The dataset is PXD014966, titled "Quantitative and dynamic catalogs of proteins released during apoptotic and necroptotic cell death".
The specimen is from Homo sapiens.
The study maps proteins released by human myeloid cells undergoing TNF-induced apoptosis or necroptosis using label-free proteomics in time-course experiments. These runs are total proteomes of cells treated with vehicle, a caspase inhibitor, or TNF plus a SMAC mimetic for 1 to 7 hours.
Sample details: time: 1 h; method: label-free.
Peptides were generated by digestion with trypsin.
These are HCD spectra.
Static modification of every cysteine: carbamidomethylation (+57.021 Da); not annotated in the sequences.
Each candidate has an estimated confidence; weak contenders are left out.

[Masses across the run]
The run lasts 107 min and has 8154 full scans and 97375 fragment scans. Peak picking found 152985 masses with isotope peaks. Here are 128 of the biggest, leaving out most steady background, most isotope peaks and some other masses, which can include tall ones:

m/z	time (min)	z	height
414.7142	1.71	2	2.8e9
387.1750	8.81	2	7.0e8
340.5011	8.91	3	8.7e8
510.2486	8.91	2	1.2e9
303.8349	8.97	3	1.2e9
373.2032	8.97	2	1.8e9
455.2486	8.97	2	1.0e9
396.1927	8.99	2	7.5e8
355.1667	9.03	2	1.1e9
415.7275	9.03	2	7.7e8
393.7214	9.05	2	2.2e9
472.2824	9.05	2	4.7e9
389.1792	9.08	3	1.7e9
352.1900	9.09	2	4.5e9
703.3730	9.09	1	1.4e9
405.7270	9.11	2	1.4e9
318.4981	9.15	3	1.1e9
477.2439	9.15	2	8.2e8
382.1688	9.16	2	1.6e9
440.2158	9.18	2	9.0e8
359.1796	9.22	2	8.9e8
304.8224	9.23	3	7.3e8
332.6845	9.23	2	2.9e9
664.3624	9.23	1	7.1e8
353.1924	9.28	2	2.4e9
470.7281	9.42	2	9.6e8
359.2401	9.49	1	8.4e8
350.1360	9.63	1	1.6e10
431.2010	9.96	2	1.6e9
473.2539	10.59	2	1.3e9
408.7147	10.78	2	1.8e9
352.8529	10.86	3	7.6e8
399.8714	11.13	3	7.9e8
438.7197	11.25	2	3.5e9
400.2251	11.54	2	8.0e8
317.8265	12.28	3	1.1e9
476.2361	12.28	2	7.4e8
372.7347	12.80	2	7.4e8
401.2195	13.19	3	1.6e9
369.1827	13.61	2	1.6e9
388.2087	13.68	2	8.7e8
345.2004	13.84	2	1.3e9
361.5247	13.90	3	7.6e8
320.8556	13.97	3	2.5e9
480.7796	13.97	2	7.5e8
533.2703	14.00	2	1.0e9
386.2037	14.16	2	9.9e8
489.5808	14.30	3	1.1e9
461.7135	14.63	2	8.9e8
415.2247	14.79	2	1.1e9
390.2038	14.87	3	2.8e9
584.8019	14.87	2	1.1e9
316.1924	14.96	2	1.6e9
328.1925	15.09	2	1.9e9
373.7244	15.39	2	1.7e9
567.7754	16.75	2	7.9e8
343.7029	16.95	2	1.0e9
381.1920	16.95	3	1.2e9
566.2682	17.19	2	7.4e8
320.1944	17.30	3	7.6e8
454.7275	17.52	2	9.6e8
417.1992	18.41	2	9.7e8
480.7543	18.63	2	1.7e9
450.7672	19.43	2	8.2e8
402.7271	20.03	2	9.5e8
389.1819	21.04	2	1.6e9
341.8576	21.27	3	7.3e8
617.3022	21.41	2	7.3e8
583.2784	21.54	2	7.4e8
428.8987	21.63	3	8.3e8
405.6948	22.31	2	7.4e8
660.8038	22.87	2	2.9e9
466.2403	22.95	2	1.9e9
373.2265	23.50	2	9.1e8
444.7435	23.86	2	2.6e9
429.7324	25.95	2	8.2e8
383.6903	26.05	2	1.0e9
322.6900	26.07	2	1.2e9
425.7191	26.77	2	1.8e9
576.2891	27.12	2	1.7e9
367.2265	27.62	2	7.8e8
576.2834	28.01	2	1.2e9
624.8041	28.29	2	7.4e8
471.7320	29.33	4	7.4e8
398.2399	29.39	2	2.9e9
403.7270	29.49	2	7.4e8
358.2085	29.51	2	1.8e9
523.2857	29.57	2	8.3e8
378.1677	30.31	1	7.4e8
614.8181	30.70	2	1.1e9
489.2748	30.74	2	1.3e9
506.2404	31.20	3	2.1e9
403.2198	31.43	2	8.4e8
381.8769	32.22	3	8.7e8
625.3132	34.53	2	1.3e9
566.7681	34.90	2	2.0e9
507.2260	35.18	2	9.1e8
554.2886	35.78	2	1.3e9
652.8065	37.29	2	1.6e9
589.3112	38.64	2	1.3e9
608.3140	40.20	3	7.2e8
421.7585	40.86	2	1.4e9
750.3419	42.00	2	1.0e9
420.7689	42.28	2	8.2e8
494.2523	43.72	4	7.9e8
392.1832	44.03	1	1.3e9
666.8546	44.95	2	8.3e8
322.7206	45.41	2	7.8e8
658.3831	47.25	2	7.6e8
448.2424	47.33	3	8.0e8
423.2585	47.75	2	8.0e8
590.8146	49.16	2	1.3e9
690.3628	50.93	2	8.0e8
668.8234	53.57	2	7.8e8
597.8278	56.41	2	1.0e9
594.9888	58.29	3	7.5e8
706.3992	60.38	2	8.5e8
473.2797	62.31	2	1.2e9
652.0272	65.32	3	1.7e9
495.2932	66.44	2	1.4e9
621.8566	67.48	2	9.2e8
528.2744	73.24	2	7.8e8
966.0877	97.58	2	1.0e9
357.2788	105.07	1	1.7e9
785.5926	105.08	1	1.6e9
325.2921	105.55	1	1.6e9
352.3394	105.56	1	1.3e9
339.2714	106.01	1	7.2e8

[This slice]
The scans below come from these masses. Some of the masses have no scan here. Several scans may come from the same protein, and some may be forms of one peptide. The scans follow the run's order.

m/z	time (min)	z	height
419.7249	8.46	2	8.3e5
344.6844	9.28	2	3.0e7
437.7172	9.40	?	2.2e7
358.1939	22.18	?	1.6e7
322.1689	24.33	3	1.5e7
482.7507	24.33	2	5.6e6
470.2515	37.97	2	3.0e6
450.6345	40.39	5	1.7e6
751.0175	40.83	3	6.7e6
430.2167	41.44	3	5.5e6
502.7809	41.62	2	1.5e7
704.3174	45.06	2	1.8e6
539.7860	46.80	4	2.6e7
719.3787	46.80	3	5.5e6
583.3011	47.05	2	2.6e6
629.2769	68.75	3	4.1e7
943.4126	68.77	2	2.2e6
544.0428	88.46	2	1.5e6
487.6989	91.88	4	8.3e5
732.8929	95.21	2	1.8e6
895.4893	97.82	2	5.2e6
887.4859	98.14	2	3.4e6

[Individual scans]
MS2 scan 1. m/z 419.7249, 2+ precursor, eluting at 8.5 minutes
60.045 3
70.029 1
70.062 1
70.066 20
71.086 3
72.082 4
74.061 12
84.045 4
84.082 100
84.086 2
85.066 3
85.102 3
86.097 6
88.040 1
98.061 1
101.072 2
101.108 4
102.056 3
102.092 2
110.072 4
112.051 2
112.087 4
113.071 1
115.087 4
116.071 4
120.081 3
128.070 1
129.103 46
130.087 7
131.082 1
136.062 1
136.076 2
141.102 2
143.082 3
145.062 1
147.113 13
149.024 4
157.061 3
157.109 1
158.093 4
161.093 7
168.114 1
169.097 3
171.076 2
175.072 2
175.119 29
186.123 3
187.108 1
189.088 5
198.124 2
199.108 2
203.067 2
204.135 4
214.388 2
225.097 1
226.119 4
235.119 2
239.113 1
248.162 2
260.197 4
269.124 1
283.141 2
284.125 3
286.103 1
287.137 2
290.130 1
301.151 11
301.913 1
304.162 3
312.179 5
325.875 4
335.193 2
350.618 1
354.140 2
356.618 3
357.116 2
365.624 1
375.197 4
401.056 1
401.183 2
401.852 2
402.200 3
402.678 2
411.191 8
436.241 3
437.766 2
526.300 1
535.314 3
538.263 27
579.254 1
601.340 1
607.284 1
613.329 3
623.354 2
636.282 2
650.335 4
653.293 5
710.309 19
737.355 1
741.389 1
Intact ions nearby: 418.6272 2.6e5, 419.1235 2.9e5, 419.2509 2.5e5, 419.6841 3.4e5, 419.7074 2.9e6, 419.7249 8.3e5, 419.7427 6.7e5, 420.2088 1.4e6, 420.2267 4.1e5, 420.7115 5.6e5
Peak identities: 84.082 = imm. K-NH3 | 129.103 = y_1-H2O | 70.066 = imm. P | 147.113 = y_1 | 130.087 = y_1-NH3 | 86.097 = imm. L/I | 101.108 = imm. K | 84.045 = imm. E-H2O | 110.072 = imm. H | 226.119 = b_2 | 260.197 = y_2 | 60.045 = imm. S | 102.056 = imm. E | 613.329 = y_5 | 198.124 = a_2 | 101.072 = imm. Q | 579.254 = b_5 | 526.300 = y_4 | 741.389 = y_6 | 290.130 = b_5 2+
Call: PQSHELK [0.50] / something else [0.50]

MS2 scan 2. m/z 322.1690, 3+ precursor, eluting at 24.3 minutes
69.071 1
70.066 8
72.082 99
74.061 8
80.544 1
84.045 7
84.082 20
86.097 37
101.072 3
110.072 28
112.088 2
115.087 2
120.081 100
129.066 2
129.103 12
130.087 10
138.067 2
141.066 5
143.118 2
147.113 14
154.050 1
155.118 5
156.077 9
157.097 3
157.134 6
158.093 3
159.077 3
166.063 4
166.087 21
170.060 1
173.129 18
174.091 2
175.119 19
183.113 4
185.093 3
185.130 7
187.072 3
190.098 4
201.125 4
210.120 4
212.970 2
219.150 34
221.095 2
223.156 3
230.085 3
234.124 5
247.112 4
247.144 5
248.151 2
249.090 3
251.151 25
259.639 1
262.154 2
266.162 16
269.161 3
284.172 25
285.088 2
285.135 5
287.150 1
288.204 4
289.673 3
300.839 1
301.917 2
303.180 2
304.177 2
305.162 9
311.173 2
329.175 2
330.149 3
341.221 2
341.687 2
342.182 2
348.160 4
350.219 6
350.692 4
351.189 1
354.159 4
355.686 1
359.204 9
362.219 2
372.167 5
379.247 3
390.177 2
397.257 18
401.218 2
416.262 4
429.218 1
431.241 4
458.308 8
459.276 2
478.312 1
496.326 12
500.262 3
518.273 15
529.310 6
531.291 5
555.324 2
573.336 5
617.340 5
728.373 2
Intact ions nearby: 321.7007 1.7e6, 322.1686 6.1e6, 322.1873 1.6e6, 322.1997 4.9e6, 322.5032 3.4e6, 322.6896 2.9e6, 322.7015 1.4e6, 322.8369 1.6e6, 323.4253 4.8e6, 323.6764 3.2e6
Peak identities: 120.081 = imm. F | 72.082 = imm. V | 110.072 = imm. H | 284.172 = y_2 | 84.082 = imm. K-NH3 | 173.129 = TV-CO internal | 266.162 = y_2-H2O | 518.273 = y_4 | 147.113 = y_1 | 129.103 = y_1-H2O | 130.087 = y_1-NH3 | 74.061 = y_1 2+ | 372.167 = SFH internal | 285.135 = FH internal | 617.340 = y_5 | 247.112 = b_2 | 183.113 = b_2-CH4SO | 350.692 = y_6-H2O 2+ | 431.241 = y_3 | 348.160 = b_3 | 201.125 = TV internal | 354.159 = SFH-H2O internal | 249.090 = M[+15.9949]T internal | 330.149 = b_3-H2O | 500.262 = y_4-H2O | 221.095 = M[+15.9949]T-CO internal | 259.639 = y_4 2+ | 351.189 = y_6-NH3 2+ | 300.839 = precursor-CH4SO 3+ | 429.218 = b_4-H2O
Call: VM[+15.9949]TVSFHK [0.99]

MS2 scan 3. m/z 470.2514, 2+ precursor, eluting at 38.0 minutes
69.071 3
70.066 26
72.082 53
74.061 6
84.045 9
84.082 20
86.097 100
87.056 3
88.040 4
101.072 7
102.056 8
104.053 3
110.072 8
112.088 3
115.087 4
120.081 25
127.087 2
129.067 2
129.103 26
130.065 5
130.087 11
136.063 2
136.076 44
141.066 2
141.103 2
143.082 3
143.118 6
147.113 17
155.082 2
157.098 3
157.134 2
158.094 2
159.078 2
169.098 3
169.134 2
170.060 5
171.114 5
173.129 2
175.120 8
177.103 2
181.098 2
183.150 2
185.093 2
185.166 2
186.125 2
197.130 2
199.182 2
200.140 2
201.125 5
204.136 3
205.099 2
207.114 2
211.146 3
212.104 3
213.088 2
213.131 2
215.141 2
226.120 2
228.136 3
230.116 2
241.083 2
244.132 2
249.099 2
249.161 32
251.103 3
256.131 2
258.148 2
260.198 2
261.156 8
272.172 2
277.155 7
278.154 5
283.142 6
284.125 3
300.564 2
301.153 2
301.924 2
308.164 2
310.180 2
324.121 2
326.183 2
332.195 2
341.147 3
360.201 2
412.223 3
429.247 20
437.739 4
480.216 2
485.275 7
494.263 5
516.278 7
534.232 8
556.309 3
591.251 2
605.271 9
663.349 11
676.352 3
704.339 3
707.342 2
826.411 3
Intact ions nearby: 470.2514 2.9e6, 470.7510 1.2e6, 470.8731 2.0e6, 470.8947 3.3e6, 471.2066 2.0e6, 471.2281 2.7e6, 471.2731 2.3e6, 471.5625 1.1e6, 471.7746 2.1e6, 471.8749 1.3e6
Peak identities: 86.097 = imm. L/I | 136.076 = imm. Y | 249.161 = a_2 | 70.066 = imm. P | 129.103 = y_1-H2O | 120.081 = imm. F | 429.247 = y_4 | 84.082 = imm. K-NH3 | 147.113 = y_1 | 130.087 = y_1-NH3 | 663.349 = y_6 | 261.156 = y_2 | 277.155 = b_2 | 516.278 = y_5 | 283.142 = PAN internal | 87.056 = imm. N | 412.223 = y_4-NH3 | 169.098 = PA internal | 826.411 = y_7 | 157.098 = SP-CO internal | 141.103 = PA-CO internal | 185.093 = SP internal | 244.132 = y_2-NH3 | 256.131 = SPA internal | 332.195 = y_3
Call: IYFSPANK [0.99]

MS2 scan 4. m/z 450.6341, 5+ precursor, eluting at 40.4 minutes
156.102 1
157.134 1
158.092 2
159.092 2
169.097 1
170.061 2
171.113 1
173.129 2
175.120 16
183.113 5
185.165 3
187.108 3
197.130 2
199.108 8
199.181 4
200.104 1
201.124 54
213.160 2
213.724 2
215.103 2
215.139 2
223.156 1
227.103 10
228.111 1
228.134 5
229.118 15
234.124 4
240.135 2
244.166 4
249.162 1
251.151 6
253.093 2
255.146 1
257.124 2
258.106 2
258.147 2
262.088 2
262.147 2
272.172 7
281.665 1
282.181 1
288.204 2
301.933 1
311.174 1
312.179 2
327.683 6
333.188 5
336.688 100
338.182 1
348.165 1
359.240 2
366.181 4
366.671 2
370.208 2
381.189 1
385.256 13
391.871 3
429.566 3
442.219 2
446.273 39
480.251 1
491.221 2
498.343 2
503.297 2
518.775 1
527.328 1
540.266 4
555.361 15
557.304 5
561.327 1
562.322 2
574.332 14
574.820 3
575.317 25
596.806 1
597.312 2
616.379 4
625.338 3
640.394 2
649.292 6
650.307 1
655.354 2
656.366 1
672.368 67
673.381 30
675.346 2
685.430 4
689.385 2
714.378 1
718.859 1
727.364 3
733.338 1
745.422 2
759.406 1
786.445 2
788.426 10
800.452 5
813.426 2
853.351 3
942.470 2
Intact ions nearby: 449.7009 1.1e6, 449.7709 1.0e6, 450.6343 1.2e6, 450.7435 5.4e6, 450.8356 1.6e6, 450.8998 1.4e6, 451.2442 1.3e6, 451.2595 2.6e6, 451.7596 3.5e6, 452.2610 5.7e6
Peak identities: 175.120 = y_1 | 540.266 = y_8 2+ | 727.364 = y_11 2+ | 312.179 = y_2 | 562.322 = y_4 | 597.312 = y_9 2+ iso1 | 158.092 = y_1-NH3 | 370.208 = b_4 | 942.470 = y_7 | 813.426 = y_6 | 596.806 = y_9 2+ | 281.665 = y_4 2+ | 157.134 = a_2
Call: IAQGAANGINFLHENHHIHR [0.90]
Probable second peptide in the scan: LDVQLASR, charge 2, m/z 451.26; its peaks: 229.118 = b_2 | 333.188 = y_3 | 446.273 = y_4 | 574.332 = y_5 | 788.426 = y_7

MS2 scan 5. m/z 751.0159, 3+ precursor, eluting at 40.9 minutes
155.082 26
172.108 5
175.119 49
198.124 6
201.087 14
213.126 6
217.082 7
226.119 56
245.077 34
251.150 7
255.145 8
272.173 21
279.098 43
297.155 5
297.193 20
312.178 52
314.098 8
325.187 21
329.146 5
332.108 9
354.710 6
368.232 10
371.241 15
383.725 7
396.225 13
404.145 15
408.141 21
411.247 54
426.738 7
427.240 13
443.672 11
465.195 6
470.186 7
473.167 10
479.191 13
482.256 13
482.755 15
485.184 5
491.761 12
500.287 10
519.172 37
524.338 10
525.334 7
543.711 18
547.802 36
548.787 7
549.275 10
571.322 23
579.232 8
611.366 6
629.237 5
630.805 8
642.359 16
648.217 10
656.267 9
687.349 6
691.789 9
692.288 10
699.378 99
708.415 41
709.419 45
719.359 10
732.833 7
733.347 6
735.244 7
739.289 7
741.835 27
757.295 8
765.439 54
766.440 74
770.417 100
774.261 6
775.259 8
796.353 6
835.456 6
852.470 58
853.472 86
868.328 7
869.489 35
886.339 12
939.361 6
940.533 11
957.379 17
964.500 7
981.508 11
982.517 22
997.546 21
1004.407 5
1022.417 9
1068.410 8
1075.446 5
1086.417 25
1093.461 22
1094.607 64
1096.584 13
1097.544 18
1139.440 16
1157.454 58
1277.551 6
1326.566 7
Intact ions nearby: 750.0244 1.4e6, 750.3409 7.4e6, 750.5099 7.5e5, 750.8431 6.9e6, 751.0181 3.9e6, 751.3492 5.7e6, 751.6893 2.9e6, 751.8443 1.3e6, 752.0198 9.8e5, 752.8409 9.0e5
Peak identities: 770.417 = y_8 | 699.378 = y_7 | 1094.607 = y_12 | 1157.454 = b_11 | 852.470 = y_9-NH3 | 226.119 = APG internal | 175.119 = y_1 | 547.802 = y_12 2+ | 869.489 = y_9 | 155.082 = PG internal | 1086.417 = b_10 | 571.322 = y_5 | 1093.461 = b_11-CH4SO | 325.187 = PGAV internal | 272.173 = y_2 | 997.546 = y_11 | 543.711 = b_10 2+ | 957.379 = b_9 | 642.359 = y_6 | 1139.440 = b_11-H2O | 371.241 = y_3 | 201.087 = EA internal | 396.225 = PGAVA internal | 479.191 = b_9 2+ | 886.339 = b_8 | 443.672 = b_8 2+ | 940.533 = y_10 | 500.287 = y_4 | 692.288 = b_14 2+ iso1 | 656.267 = b_13 2+ | 1022.417 = b_10-CH4SO | 691.789 = b_14 2+ | 1068.410 = b_10-H2O | 255.145 = y_2-NH3 | 757.295 = b_7 | 579.232 = b_11 2+ | 739.289 = b_7-H2O | 426.738 = y_9-NH3 2+ | 868.328 = b_8-H2O | 470.186 = b_9-H2O 2+ | 939.361 = b_9-H2O | 796.353 = b_17-H2O 2+ | 297.155 = APGA internal | 485.184 = b_4 | 329.146 = QEA internal | 629.237 = b_6
Call: EM[+15.9949]AHGSQEAEAPGAVAGAAEVPR [0.99]

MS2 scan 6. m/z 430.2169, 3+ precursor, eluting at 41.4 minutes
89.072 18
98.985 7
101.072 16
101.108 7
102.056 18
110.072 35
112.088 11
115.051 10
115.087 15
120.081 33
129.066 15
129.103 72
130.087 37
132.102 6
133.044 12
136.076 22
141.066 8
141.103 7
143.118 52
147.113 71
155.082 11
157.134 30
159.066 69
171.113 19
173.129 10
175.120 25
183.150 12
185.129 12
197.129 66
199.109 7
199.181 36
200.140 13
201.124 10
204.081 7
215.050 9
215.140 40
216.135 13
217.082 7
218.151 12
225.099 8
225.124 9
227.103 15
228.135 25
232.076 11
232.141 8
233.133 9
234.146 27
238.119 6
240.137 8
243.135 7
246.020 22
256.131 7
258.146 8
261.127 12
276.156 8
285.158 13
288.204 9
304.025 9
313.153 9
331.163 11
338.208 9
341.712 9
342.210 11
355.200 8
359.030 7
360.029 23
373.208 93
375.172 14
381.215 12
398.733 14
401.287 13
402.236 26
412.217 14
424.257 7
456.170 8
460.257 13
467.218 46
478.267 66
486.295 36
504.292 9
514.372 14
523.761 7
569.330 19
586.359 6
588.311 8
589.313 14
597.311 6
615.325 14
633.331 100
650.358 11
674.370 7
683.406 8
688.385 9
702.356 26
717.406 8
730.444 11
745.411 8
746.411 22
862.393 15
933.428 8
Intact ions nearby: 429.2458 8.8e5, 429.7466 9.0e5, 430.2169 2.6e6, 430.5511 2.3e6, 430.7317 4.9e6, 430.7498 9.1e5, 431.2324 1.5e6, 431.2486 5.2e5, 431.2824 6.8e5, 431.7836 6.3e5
Peak identities: 129.103 = y_1-H2O | 147.113 = y_1 | 478.267 = y_4 | 467.218 = y_8 2+ | 215.140 = a_2 | 130.087 = y_1-NH3 | 110.072 = imm. H | 120.081 = imm. F | 234.146 = y_2 | 702.356 = y_6 | 102.056 = a_1 | 862.393 = y_7 | 615.325 = y_5 | 460.257 = y_4-H2O | 216.135 = y_2-H2O | 381.215 = y_3 | 133.044 = imm. C(cam) | 225.124 = b_2-H2O | 338.208 = b_3-H2O | 456.170 = ACSH internal | 933.428 = y_8 | 243.135 = b_2 | 101.108 = imm. K | 523.761 = y_9 2+ | 597.311 = y_5-H2O
Call: ELLACSHPFSK [0.99]
Probable second peptide in the scan: GGIM[+15.9949]LPEK, charge 2, m/z 430.73; its peaks: 115.051 = b_2 | 228.135 = b_3 | 276.156 = y_2 | 373.208 = y_3 | 375.172 = b_4 | 486.295 = y_4 | 633.331 = y_5 | 746.411 = y_6

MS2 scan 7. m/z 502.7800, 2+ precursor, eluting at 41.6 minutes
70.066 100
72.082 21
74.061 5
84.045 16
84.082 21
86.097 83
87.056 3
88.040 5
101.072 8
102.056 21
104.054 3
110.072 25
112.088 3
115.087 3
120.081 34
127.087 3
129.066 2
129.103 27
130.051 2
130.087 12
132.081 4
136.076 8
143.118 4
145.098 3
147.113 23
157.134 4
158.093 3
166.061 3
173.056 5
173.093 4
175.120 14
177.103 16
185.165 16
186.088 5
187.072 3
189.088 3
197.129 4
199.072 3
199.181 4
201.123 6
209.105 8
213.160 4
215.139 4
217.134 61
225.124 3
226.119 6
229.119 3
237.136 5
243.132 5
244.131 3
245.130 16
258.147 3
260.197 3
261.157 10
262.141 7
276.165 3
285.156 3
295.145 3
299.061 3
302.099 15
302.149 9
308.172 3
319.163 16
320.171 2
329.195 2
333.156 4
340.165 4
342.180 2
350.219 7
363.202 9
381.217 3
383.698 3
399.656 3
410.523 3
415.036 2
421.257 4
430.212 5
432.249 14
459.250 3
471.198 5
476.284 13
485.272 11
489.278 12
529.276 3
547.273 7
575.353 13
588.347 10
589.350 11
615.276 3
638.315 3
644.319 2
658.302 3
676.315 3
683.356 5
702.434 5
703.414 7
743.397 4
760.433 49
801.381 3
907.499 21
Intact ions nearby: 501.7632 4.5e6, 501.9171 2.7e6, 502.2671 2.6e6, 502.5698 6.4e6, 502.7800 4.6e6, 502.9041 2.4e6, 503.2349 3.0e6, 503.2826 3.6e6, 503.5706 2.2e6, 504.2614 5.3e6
Peak identities: 70.066 = imm. P | 86.097 = imm. L/I | 217.134 = a_2 | 760.433 = y_7 | 120.081 = imm. F | 72.082 = imm. V | 907.499 = y_8 | 185.165 = VI-CO internal | 84.045 = imm. Q-NH3 | 245.130 = b_2 | 175.120 = y_1 | 476.284 = y_4 | 575.353 = y_5 | 302.149 = b_3 | 363.202 = y_3 | 101.072 = imm. Q | 703.414 = y_6 | 201.123 = IS internal | 186.088 = GQ internal | 430.212 = b_4 | 74.061 = imm. T | 743.397 = y_7-NH3 | 213.160 = VI internal | 333.156 = FGQ internal | 158.093 = y_1-NH3 | 459.250 = y_4-NH3 | 189.088 = ST internal | 276.165 = y_2 | 285.156 = GQV internal | 529.276 = b_5 | 112.088 = imm. R-NH3
Call: PFGQVISTR [0.99]

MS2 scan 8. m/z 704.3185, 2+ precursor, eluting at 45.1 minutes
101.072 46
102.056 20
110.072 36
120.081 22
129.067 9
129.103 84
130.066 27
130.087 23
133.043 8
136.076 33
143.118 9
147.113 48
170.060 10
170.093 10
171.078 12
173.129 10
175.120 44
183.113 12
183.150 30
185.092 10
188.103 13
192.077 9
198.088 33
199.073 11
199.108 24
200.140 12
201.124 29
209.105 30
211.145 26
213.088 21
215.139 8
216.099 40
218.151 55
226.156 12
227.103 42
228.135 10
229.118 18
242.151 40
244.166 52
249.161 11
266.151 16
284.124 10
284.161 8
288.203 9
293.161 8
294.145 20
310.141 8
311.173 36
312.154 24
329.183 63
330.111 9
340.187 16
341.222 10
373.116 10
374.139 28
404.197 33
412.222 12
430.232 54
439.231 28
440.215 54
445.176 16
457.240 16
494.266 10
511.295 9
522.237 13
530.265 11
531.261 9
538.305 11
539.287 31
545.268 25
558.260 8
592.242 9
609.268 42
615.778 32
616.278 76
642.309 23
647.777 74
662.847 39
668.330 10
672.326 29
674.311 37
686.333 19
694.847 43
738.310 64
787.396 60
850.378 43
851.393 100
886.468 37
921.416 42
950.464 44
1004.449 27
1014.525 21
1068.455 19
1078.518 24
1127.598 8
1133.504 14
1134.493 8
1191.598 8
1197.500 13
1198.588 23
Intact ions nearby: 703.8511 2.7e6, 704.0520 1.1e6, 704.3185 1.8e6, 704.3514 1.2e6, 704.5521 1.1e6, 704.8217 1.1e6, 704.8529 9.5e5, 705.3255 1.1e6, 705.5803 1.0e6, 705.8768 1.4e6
Peak identities: 129.103 = y_1-H2O | 616.278 = y_5 | 647.777 = y_11 2+ | 244.166 = y_2 | 147.113 = y_1 | 850.378 = y_7 | 921.416 = y_8 | 404.197 = y_3 | 615.778 = y_11-CH4SO 2+ | 183.150 = a_2 | 374.139 = PEM[+15.9949] internal | 1004.449 = b_9 | 211.145 = b_2 | 130.087 = y_1-NH3 | 120.081 = imm. F | 102.056 = imm. E | 1068.455 = y_9 | 445.176 = PEM[+15.9949]A internal | 340.187 = b_3 | 1133.504 = y_10-CH4SO | 1197.500 = y_10 | 226.156 = y_2-H2O | 530.265 = a_5 | 373.116 = PDC internal | 494.266 = b_5-CH4SO | 592.242 = PEM[+15.9949]AF internal | 558.260 = b_5 | 133.043 = imm. C(cam)
Call: LPEM[+15.9949]AFSPDCPK [0.99]

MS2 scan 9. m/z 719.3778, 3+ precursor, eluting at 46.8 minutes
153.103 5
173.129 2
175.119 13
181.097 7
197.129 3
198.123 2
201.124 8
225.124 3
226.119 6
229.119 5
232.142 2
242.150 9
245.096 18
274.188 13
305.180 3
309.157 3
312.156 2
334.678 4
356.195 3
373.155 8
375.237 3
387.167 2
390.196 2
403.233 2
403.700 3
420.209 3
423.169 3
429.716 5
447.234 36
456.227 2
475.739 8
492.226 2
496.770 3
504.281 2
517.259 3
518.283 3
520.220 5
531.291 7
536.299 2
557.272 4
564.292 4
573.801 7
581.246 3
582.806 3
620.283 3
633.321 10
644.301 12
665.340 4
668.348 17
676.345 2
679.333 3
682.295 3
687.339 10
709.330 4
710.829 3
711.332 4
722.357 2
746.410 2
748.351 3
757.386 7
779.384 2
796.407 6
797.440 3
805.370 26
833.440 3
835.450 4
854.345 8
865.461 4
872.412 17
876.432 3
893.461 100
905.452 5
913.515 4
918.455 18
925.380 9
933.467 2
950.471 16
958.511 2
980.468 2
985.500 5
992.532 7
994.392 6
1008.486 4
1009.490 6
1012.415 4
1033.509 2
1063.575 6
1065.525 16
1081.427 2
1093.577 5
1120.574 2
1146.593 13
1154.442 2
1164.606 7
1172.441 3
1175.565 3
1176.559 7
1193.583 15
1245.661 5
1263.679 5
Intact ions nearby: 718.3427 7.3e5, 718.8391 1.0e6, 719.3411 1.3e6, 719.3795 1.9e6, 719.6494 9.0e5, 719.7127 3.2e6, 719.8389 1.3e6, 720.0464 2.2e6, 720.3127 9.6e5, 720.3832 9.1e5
Peak identities: 893.461 = y_7 | 447.234 = y_7 2+ | 668.348 = y_5 | 950.471 = b_9 | 274.188 = y_2 | 1146.593 = b_11-H2O | 175.119 = y_1 | 242.150 = b_2 | 475.739 = b_9 2+ | 201.124 = TV internal | 1164.606 = b_11 | 573.801 = b_11-H2O 2+ | 992.532 = y_8 | 531.291 = y_4 | 226.119 = PQ internal | 796.407 = y_6 | 1093.577 = y_9 | 229.119 = LD internal | 1245.661 = b_12-H2O | 1263.679 = b_12 | 564.292 = b_5 | 334.678 = y_5 2+ | 665.340 = b_6 | 835.450 = b_8 | 865.461 = y_15 2+ | 876.432 = y_7-NH3 | 620.283 = PQHQE internal | 356.195 = b_3 | 197.129 = VP internal | 582.806 = b_11 2+ | 225.124 = b_2-NH3 | 496.770 = y_8 2+ | 390.196 = y_6-NH3 2+ | 746.410 = y_13 2+ | 933.467 = b_17-NH3 2+ | 403.233 = y_3 | 779.384 = y_6-NH3 | 536.299 = a_5 | 198.123 = PQ-CO internal | 173.129 = TV-CO internal | 722.357 = b_7
Call: LQNAHTGLDLTVPQHQEVR [0.99]

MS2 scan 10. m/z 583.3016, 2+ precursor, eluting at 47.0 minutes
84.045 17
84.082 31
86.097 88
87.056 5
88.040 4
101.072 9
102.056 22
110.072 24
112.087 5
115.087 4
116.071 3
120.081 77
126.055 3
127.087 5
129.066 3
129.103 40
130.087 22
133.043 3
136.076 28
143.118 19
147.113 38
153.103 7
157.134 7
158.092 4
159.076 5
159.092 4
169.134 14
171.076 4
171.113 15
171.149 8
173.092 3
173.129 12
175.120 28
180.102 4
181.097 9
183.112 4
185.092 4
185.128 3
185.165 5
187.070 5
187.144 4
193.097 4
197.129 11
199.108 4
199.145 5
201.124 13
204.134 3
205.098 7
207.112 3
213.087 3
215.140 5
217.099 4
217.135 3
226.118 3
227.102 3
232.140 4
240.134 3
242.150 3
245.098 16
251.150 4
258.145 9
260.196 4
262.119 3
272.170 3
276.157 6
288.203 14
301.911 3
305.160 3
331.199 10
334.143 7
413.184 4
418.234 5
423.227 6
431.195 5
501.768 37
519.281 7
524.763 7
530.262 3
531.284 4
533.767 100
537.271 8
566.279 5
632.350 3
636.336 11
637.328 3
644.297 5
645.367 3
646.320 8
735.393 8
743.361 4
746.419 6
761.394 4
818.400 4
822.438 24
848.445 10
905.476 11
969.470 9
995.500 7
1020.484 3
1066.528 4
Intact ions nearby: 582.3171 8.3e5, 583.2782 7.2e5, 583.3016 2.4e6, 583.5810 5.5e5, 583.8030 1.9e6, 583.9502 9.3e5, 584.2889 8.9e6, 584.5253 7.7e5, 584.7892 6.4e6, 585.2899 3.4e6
Peak identities: 533.767 = y_9 2+ | 120.081 = imm. F | 129.103 = y_1-H2O | 147.113 = y_1 | 501.768 = y_9-CH4SO 2+ | 84.082 = imm. K-NH3 | 822.438 = y_7 | 102.056 = imm. E | 130.087 = y_1-NH3 | 84.045 = imm. E-H2O | 169.134 = a_2 | 905.476 = y_8-CH4SO | 636.336 = y_5 | 197.129 = b_2 | 969.470 = y_8 | 258.145 = y_2-H2O | 537.271 = y_4 | 334.143 = M[+15.9949]SV internal | 524.763 = y_9-H2O 2+ | 423.227 = y_3 | 276.157 = y_2 | 431.195 = b_4 | 87.056 = imm. N | 413.184 = b_4-H2O | 1066.528 = y_9 | 530.262 = b_5
Call: VPM[+15.9949]SVVNFEK [0.99]

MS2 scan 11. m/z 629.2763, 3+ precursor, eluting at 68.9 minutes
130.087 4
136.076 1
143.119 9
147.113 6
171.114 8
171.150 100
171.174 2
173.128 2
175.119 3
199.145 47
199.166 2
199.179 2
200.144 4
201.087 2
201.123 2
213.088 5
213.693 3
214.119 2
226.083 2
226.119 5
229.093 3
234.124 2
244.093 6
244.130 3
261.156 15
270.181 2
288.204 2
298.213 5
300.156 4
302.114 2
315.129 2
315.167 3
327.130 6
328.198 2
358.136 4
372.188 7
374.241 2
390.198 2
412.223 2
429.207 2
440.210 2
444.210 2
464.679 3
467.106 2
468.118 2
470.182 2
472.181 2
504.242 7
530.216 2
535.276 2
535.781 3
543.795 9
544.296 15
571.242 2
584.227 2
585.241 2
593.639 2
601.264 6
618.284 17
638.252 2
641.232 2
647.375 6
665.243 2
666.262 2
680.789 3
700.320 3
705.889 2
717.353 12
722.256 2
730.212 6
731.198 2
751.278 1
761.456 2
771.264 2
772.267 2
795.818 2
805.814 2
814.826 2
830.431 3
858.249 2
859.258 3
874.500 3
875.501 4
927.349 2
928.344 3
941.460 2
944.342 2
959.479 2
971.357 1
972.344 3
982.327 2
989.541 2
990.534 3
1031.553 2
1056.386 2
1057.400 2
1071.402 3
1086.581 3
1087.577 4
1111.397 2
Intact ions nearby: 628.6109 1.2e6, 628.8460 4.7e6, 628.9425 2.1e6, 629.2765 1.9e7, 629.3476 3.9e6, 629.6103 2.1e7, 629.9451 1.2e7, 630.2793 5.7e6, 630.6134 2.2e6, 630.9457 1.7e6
Peak identities: 171.150 = a_2 | 199.145 = b_2 | 618.284 = y_5 | 261.156 = y_2 | 717.353 = y_6 | 143.119 = VA-CO internal | 171.114 = VA internal | 504.242 = y_4 | 372.188 = y_3-H2O | 601.264 = y_5-NH3 | 147.113 = y_1 | 244.093 = NE internal | 298.213 = b_3 | 358.136 = NNE internal | 130.087 = y_1-NH3 | 244.130 = y_2-NH3 | 229.093 = NN internal | 830.431 = y_7 | 700.320 = y_6-NH3 | 226.083 = NE-H2O internal | 959.479 = y_8 | 927.349 = b_8 | 472.181 = NNEN internal | 270.181 = VVA internal | 1056.386 = b_9 | 390.198 = y_3 | 214.119 = VN internal | 665.243 = b_6
Call: VVVAENFDEIVNNENK plus an iron(III) ion in place of three protons (+52.911 Da), site not determined [0.90]

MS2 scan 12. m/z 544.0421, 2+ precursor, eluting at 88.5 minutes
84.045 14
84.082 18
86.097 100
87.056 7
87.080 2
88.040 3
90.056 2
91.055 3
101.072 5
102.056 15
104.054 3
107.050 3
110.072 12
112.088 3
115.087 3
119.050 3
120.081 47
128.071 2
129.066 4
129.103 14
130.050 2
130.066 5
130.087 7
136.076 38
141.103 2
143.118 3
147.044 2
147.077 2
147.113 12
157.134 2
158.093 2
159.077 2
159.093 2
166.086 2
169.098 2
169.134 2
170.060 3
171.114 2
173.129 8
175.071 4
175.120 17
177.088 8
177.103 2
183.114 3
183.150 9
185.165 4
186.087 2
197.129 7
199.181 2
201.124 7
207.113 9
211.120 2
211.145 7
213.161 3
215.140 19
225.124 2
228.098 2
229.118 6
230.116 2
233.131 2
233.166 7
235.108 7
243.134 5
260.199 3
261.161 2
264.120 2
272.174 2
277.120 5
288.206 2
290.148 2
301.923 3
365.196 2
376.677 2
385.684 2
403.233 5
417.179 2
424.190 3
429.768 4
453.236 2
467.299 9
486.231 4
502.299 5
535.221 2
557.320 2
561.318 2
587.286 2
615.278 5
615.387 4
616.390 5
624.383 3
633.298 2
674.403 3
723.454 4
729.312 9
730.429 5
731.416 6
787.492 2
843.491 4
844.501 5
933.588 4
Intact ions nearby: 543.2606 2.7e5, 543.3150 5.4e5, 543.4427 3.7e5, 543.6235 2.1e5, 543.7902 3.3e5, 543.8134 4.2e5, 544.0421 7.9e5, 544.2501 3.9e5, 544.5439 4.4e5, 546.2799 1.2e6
Peak identities: -
Call: no confident match

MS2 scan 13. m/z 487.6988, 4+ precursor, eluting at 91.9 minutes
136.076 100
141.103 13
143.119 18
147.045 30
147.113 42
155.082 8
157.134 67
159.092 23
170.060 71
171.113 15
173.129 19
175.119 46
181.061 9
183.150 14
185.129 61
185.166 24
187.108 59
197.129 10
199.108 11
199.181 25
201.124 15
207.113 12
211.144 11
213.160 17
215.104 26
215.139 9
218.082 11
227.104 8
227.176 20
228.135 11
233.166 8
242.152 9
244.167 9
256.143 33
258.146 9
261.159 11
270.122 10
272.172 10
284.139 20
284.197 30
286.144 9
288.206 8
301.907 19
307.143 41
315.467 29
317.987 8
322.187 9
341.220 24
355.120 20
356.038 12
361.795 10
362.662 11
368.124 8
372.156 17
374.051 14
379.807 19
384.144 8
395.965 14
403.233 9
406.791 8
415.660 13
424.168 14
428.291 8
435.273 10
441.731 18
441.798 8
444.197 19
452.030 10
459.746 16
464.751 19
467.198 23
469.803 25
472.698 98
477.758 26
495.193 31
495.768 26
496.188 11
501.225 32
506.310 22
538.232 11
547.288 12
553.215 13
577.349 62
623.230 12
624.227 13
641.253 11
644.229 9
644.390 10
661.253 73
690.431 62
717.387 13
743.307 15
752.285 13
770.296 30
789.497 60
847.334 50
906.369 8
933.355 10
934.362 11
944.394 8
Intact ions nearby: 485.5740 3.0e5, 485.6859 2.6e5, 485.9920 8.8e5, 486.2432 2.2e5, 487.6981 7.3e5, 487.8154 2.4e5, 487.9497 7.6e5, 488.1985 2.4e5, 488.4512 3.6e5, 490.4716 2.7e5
Peak identities: 136.076 = imm. Y | 472.698 = y_7 2+ | 661.253 = y_5 | 187.108 = a_2 | 847.334 = y_6 | 147.113 = y_1 | 307.143 = y_2 | 501.225 = y_4 | 770.296 = b_6 | 315.467 = y_7 3+ | 215.104 = b_2 | 159.092 = imm. W | 355.120 = CGH internal | 444.197 = y_3 | 424.168 = y_6 2+ | 752.285 = b_6-H2O | 415.660 = y_6-NH3 2+ | 623.230 = b_5 | 934.362 = b_7 iso1 | 933.355 = b_7 | 644.229 = y_5-NH3 | 944.394 = y_7
Call: DVLIEFYAPWCGHCK with an iron(III) ion in place of three protons (+52.911 Da); the site is not settled [0.90]

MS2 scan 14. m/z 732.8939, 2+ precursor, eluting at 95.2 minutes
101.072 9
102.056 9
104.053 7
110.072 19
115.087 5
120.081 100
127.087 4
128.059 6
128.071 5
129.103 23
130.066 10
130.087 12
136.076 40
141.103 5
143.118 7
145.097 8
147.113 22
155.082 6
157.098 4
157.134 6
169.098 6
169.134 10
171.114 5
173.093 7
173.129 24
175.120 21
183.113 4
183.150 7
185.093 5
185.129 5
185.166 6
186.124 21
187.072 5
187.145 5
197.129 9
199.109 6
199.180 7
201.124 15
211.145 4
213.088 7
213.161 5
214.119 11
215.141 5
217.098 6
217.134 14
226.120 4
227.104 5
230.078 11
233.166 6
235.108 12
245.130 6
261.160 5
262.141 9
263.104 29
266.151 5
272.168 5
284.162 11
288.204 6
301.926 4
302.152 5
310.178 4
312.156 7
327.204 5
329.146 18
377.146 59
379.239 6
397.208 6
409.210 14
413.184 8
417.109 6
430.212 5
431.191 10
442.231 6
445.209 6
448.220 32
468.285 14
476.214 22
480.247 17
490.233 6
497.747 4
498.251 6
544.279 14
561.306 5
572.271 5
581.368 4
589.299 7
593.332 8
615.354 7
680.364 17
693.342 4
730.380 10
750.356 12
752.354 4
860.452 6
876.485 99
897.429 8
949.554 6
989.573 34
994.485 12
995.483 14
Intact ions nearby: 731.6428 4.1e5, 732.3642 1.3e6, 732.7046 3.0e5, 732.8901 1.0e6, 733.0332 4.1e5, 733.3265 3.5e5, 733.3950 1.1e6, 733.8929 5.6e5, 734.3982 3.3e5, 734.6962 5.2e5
Peak identities: 120.081 = imm. F | 876.485 = y_8 | 377.146 = b_3 | 989.573 = y_9 | 448.220 = a_4 | 263.104 = b_2 | 129.103 = y_1-H2O | 147.113 = y_1 | 476.214 = b_4 | 329.146 = DNV internal | 480.247 = y_4 | 680.364 = y_6 | 468.285 = PVSLA internal | 409.210 = y_3 | 130.087 = y_1-NH3 | 235.108 = a_2 | 284.162 = PVS internal | 262.141 = y_2 | 593.332 = y_5 | 615.354 = PVSLAF internal | 589.299 = b_5 | 442.231 = DNVL internal | 561.306 = a_5 | 572.271 = b_5-NH3 | 266.151 = PVS-H2O internal | 327.204 = NVL internal
Call: FDNVLPVSLAFDK [0.99]

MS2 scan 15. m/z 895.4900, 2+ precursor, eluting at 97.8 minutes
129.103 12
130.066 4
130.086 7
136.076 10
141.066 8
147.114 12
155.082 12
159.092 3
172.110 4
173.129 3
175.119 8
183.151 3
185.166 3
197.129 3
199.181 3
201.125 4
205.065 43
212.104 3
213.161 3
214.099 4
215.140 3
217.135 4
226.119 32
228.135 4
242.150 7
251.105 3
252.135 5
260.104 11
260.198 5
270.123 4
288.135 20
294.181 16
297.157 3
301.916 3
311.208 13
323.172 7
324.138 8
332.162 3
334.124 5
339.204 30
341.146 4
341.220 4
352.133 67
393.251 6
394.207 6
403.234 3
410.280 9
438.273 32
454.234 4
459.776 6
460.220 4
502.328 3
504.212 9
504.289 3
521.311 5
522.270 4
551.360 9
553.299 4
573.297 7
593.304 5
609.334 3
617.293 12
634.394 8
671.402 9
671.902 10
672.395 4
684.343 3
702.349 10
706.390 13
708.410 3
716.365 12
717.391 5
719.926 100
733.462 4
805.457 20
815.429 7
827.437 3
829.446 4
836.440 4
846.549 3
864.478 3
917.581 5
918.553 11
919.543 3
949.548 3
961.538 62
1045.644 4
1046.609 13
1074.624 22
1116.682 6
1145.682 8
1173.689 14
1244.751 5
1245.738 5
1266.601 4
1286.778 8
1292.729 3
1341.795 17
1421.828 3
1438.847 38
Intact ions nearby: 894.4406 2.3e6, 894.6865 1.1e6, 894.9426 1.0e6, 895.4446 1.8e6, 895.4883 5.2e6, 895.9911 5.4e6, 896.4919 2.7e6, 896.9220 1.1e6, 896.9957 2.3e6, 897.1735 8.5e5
Peak identities: 719.926 = y_14 2+ | 352.133 = b_3 | 205.065 = b_2 | 1438.847 = y_14 | 226.119 = PGA internal | 288.135 = b_3-CH4SO | 1341.795 = y_13 | 294.181 = y_2 | 147.114 = y_1 | 129.103 = y_1-H2O | 671.902 = y_13 2+ iso1 | 671.402 = y_13 2+ | 634.394 = y_5 | 324.138 = a_3 | 141.066 = b_2-CH4SO | 130.086 = y_1-NH3 | 323.172 = PPGA internal | 1116.682 = y_10 | 393.251 = y_3 | 394.207 = PPGAA internal | 1244.751 = y_12 | 917.581 = y_8 | 334.124 = b_3-H2O | 521.311 = y_4 | 252.135 = PPG internal | 341.220 = VLQ internal | 1045.644 = y_9 | 522.270 = PPGAAQ internal | 733.462 = y_6 | 297.157 = PGAA internal | 1421.828 = y_14-NH3 | 846.549 = y_7
Call: M[+15.9949]GFPPGAAQALVLQVFK [0.98]

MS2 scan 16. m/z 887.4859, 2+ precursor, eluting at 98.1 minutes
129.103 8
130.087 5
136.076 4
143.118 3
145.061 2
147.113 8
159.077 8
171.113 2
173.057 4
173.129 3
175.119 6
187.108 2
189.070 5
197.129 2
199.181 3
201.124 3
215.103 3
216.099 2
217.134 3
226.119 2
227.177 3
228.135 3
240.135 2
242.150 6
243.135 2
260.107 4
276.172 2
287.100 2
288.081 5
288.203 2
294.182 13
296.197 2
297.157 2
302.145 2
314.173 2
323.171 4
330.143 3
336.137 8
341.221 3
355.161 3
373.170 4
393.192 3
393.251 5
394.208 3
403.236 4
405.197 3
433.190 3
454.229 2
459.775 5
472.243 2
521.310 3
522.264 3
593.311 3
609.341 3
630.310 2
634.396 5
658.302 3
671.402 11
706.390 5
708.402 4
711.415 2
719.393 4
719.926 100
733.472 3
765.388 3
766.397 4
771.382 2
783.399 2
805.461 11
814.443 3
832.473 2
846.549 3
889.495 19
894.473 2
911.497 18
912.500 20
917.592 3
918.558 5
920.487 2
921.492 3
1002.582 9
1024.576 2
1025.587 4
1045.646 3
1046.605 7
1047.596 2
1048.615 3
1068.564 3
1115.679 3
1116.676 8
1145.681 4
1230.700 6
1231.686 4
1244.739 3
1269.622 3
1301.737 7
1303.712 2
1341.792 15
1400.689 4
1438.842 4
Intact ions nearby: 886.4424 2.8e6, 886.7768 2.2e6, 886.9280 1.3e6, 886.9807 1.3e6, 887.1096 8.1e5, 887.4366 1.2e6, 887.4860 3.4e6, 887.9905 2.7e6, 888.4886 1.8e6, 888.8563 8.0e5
Compared with scan 15, this peptide measures about 16.01 Da lighter. Shared peaks include that scan's y_8, y_9, y_10, y_12, y_13, y_13 2+, y_14 and y_14 2+.
Peak identities: 719.926 = y_14 2+ | 1341.792 = y_13 | 294.182 = y_2 | 671.402 = y_13 2+ | 147.113 = y_1 | 129.103 = y_1-H2O | 1116.676 = y_10 | 336.137 = b_3 | 634.396 = y_5 | 130.087 = y_1-NH3 | 393.251 = y_3 | 189.070 = b_2 | 1438.842 = y_14 | 323.171 = PPGA internal | 405.197 = a_4 | 917.592 = y_8 | 1244.739 = y_12 | 521.310 = y_4 | 658.302 = b_7 | 341.221 = VLQ internal | 433.190 = b_4 | 846.549 = y_7 | 1045.646 = y_9 | 733.472 = y_6 | 394.208 = PPGAA internal | 630.310 = a_7 | 297.157 = PGAA internal | 276.172 = y_2-H2O | 226.119 = PGA internal | 711.415 = y_14-NH3 2+
Call: MGFPPGAAQALVLQVFK [0.99]

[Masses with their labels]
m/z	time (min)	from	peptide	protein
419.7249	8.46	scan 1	PQSHELK (uncertain)	NUDCD3, if the peptide is right
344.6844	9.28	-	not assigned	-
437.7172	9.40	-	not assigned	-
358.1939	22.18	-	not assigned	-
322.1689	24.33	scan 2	VM[+15.9949]TVSFHK	HDAC1 (or a close relative)
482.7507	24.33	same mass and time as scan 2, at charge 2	VM[+15.9949]TVSFHK	HDAC1 (or a close relative)
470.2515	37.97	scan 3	IYFSPANK	PDIA3
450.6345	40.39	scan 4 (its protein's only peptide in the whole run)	IAQGAANGINFLHENHHIHR	IRAK4 (rests on one peptide)
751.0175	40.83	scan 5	EM[+15.9949]AHGSQEAEAPGAVAGAAEVPR	NUDCD3
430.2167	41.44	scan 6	ELLACSHPFSK	GRK2
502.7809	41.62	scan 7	PFGQVISTR	RBMS1 (or a close relative)
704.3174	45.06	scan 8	LPEM[+15.9949]AFSPDCPK	ATG7
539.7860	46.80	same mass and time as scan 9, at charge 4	LQNAHTGLDLTVPQHQEVR	HS1BP3
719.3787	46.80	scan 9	LQNAHTGLDLTVPQHQEVR	HS1BP3
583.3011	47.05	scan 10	VPM[+15.9949]SVVNFEK	MRPL9
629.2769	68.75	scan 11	VVVAENFDEIVNNENK with an iron(III) ion in place of three protons (+52.911 Da) (unlocalised)	PDIA3
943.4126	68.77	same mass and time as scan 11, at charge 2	VVVAENFDEIVNNENK and an iron(III) ion in place of three protons (+52.911 Da), position not fixed by the fragments	PDIA3
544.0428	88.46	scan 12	not assigned	-
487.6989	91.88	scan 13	DVLIEFYAPWCGHCK and an iron(III) ion in place of three protons (+52.911 Da), position not fixed by the fragments	PDIA3 (or a close relative)
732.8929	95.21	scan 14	FDNVLPVSLAFDK	ATG7
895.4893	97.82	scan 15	M[+15.9949]GFPPGAAQALVLQVFK	NUDCD3
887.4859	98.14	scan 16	MGFPPGAAQALVLQVFK	NUDCD3

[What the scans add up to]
- Scans 3, 11 and 13: 3 peptides of Protein disulfide-isomerase A3 (PDIA3, P30101). These scans cover residues 380-410 and 453-460 of its 505 residues. 1 of the peptides could also come from a close relative.
- Scans 5, 15 and 16: 2 peptides of NudC domain-containing protein 3 (NUDCD3, Q8IVD9). These scans cover residues 51-67 and 141-163 of its 361 residues. Scan 1 may belong here too.
- Scans 8 and 14: 2 peptides of Ubiquitin-like modifier-activating enzyme ATG7 (ATG7, O95352). These scans cover residues 289-300 and 633-645 of its 703 residues.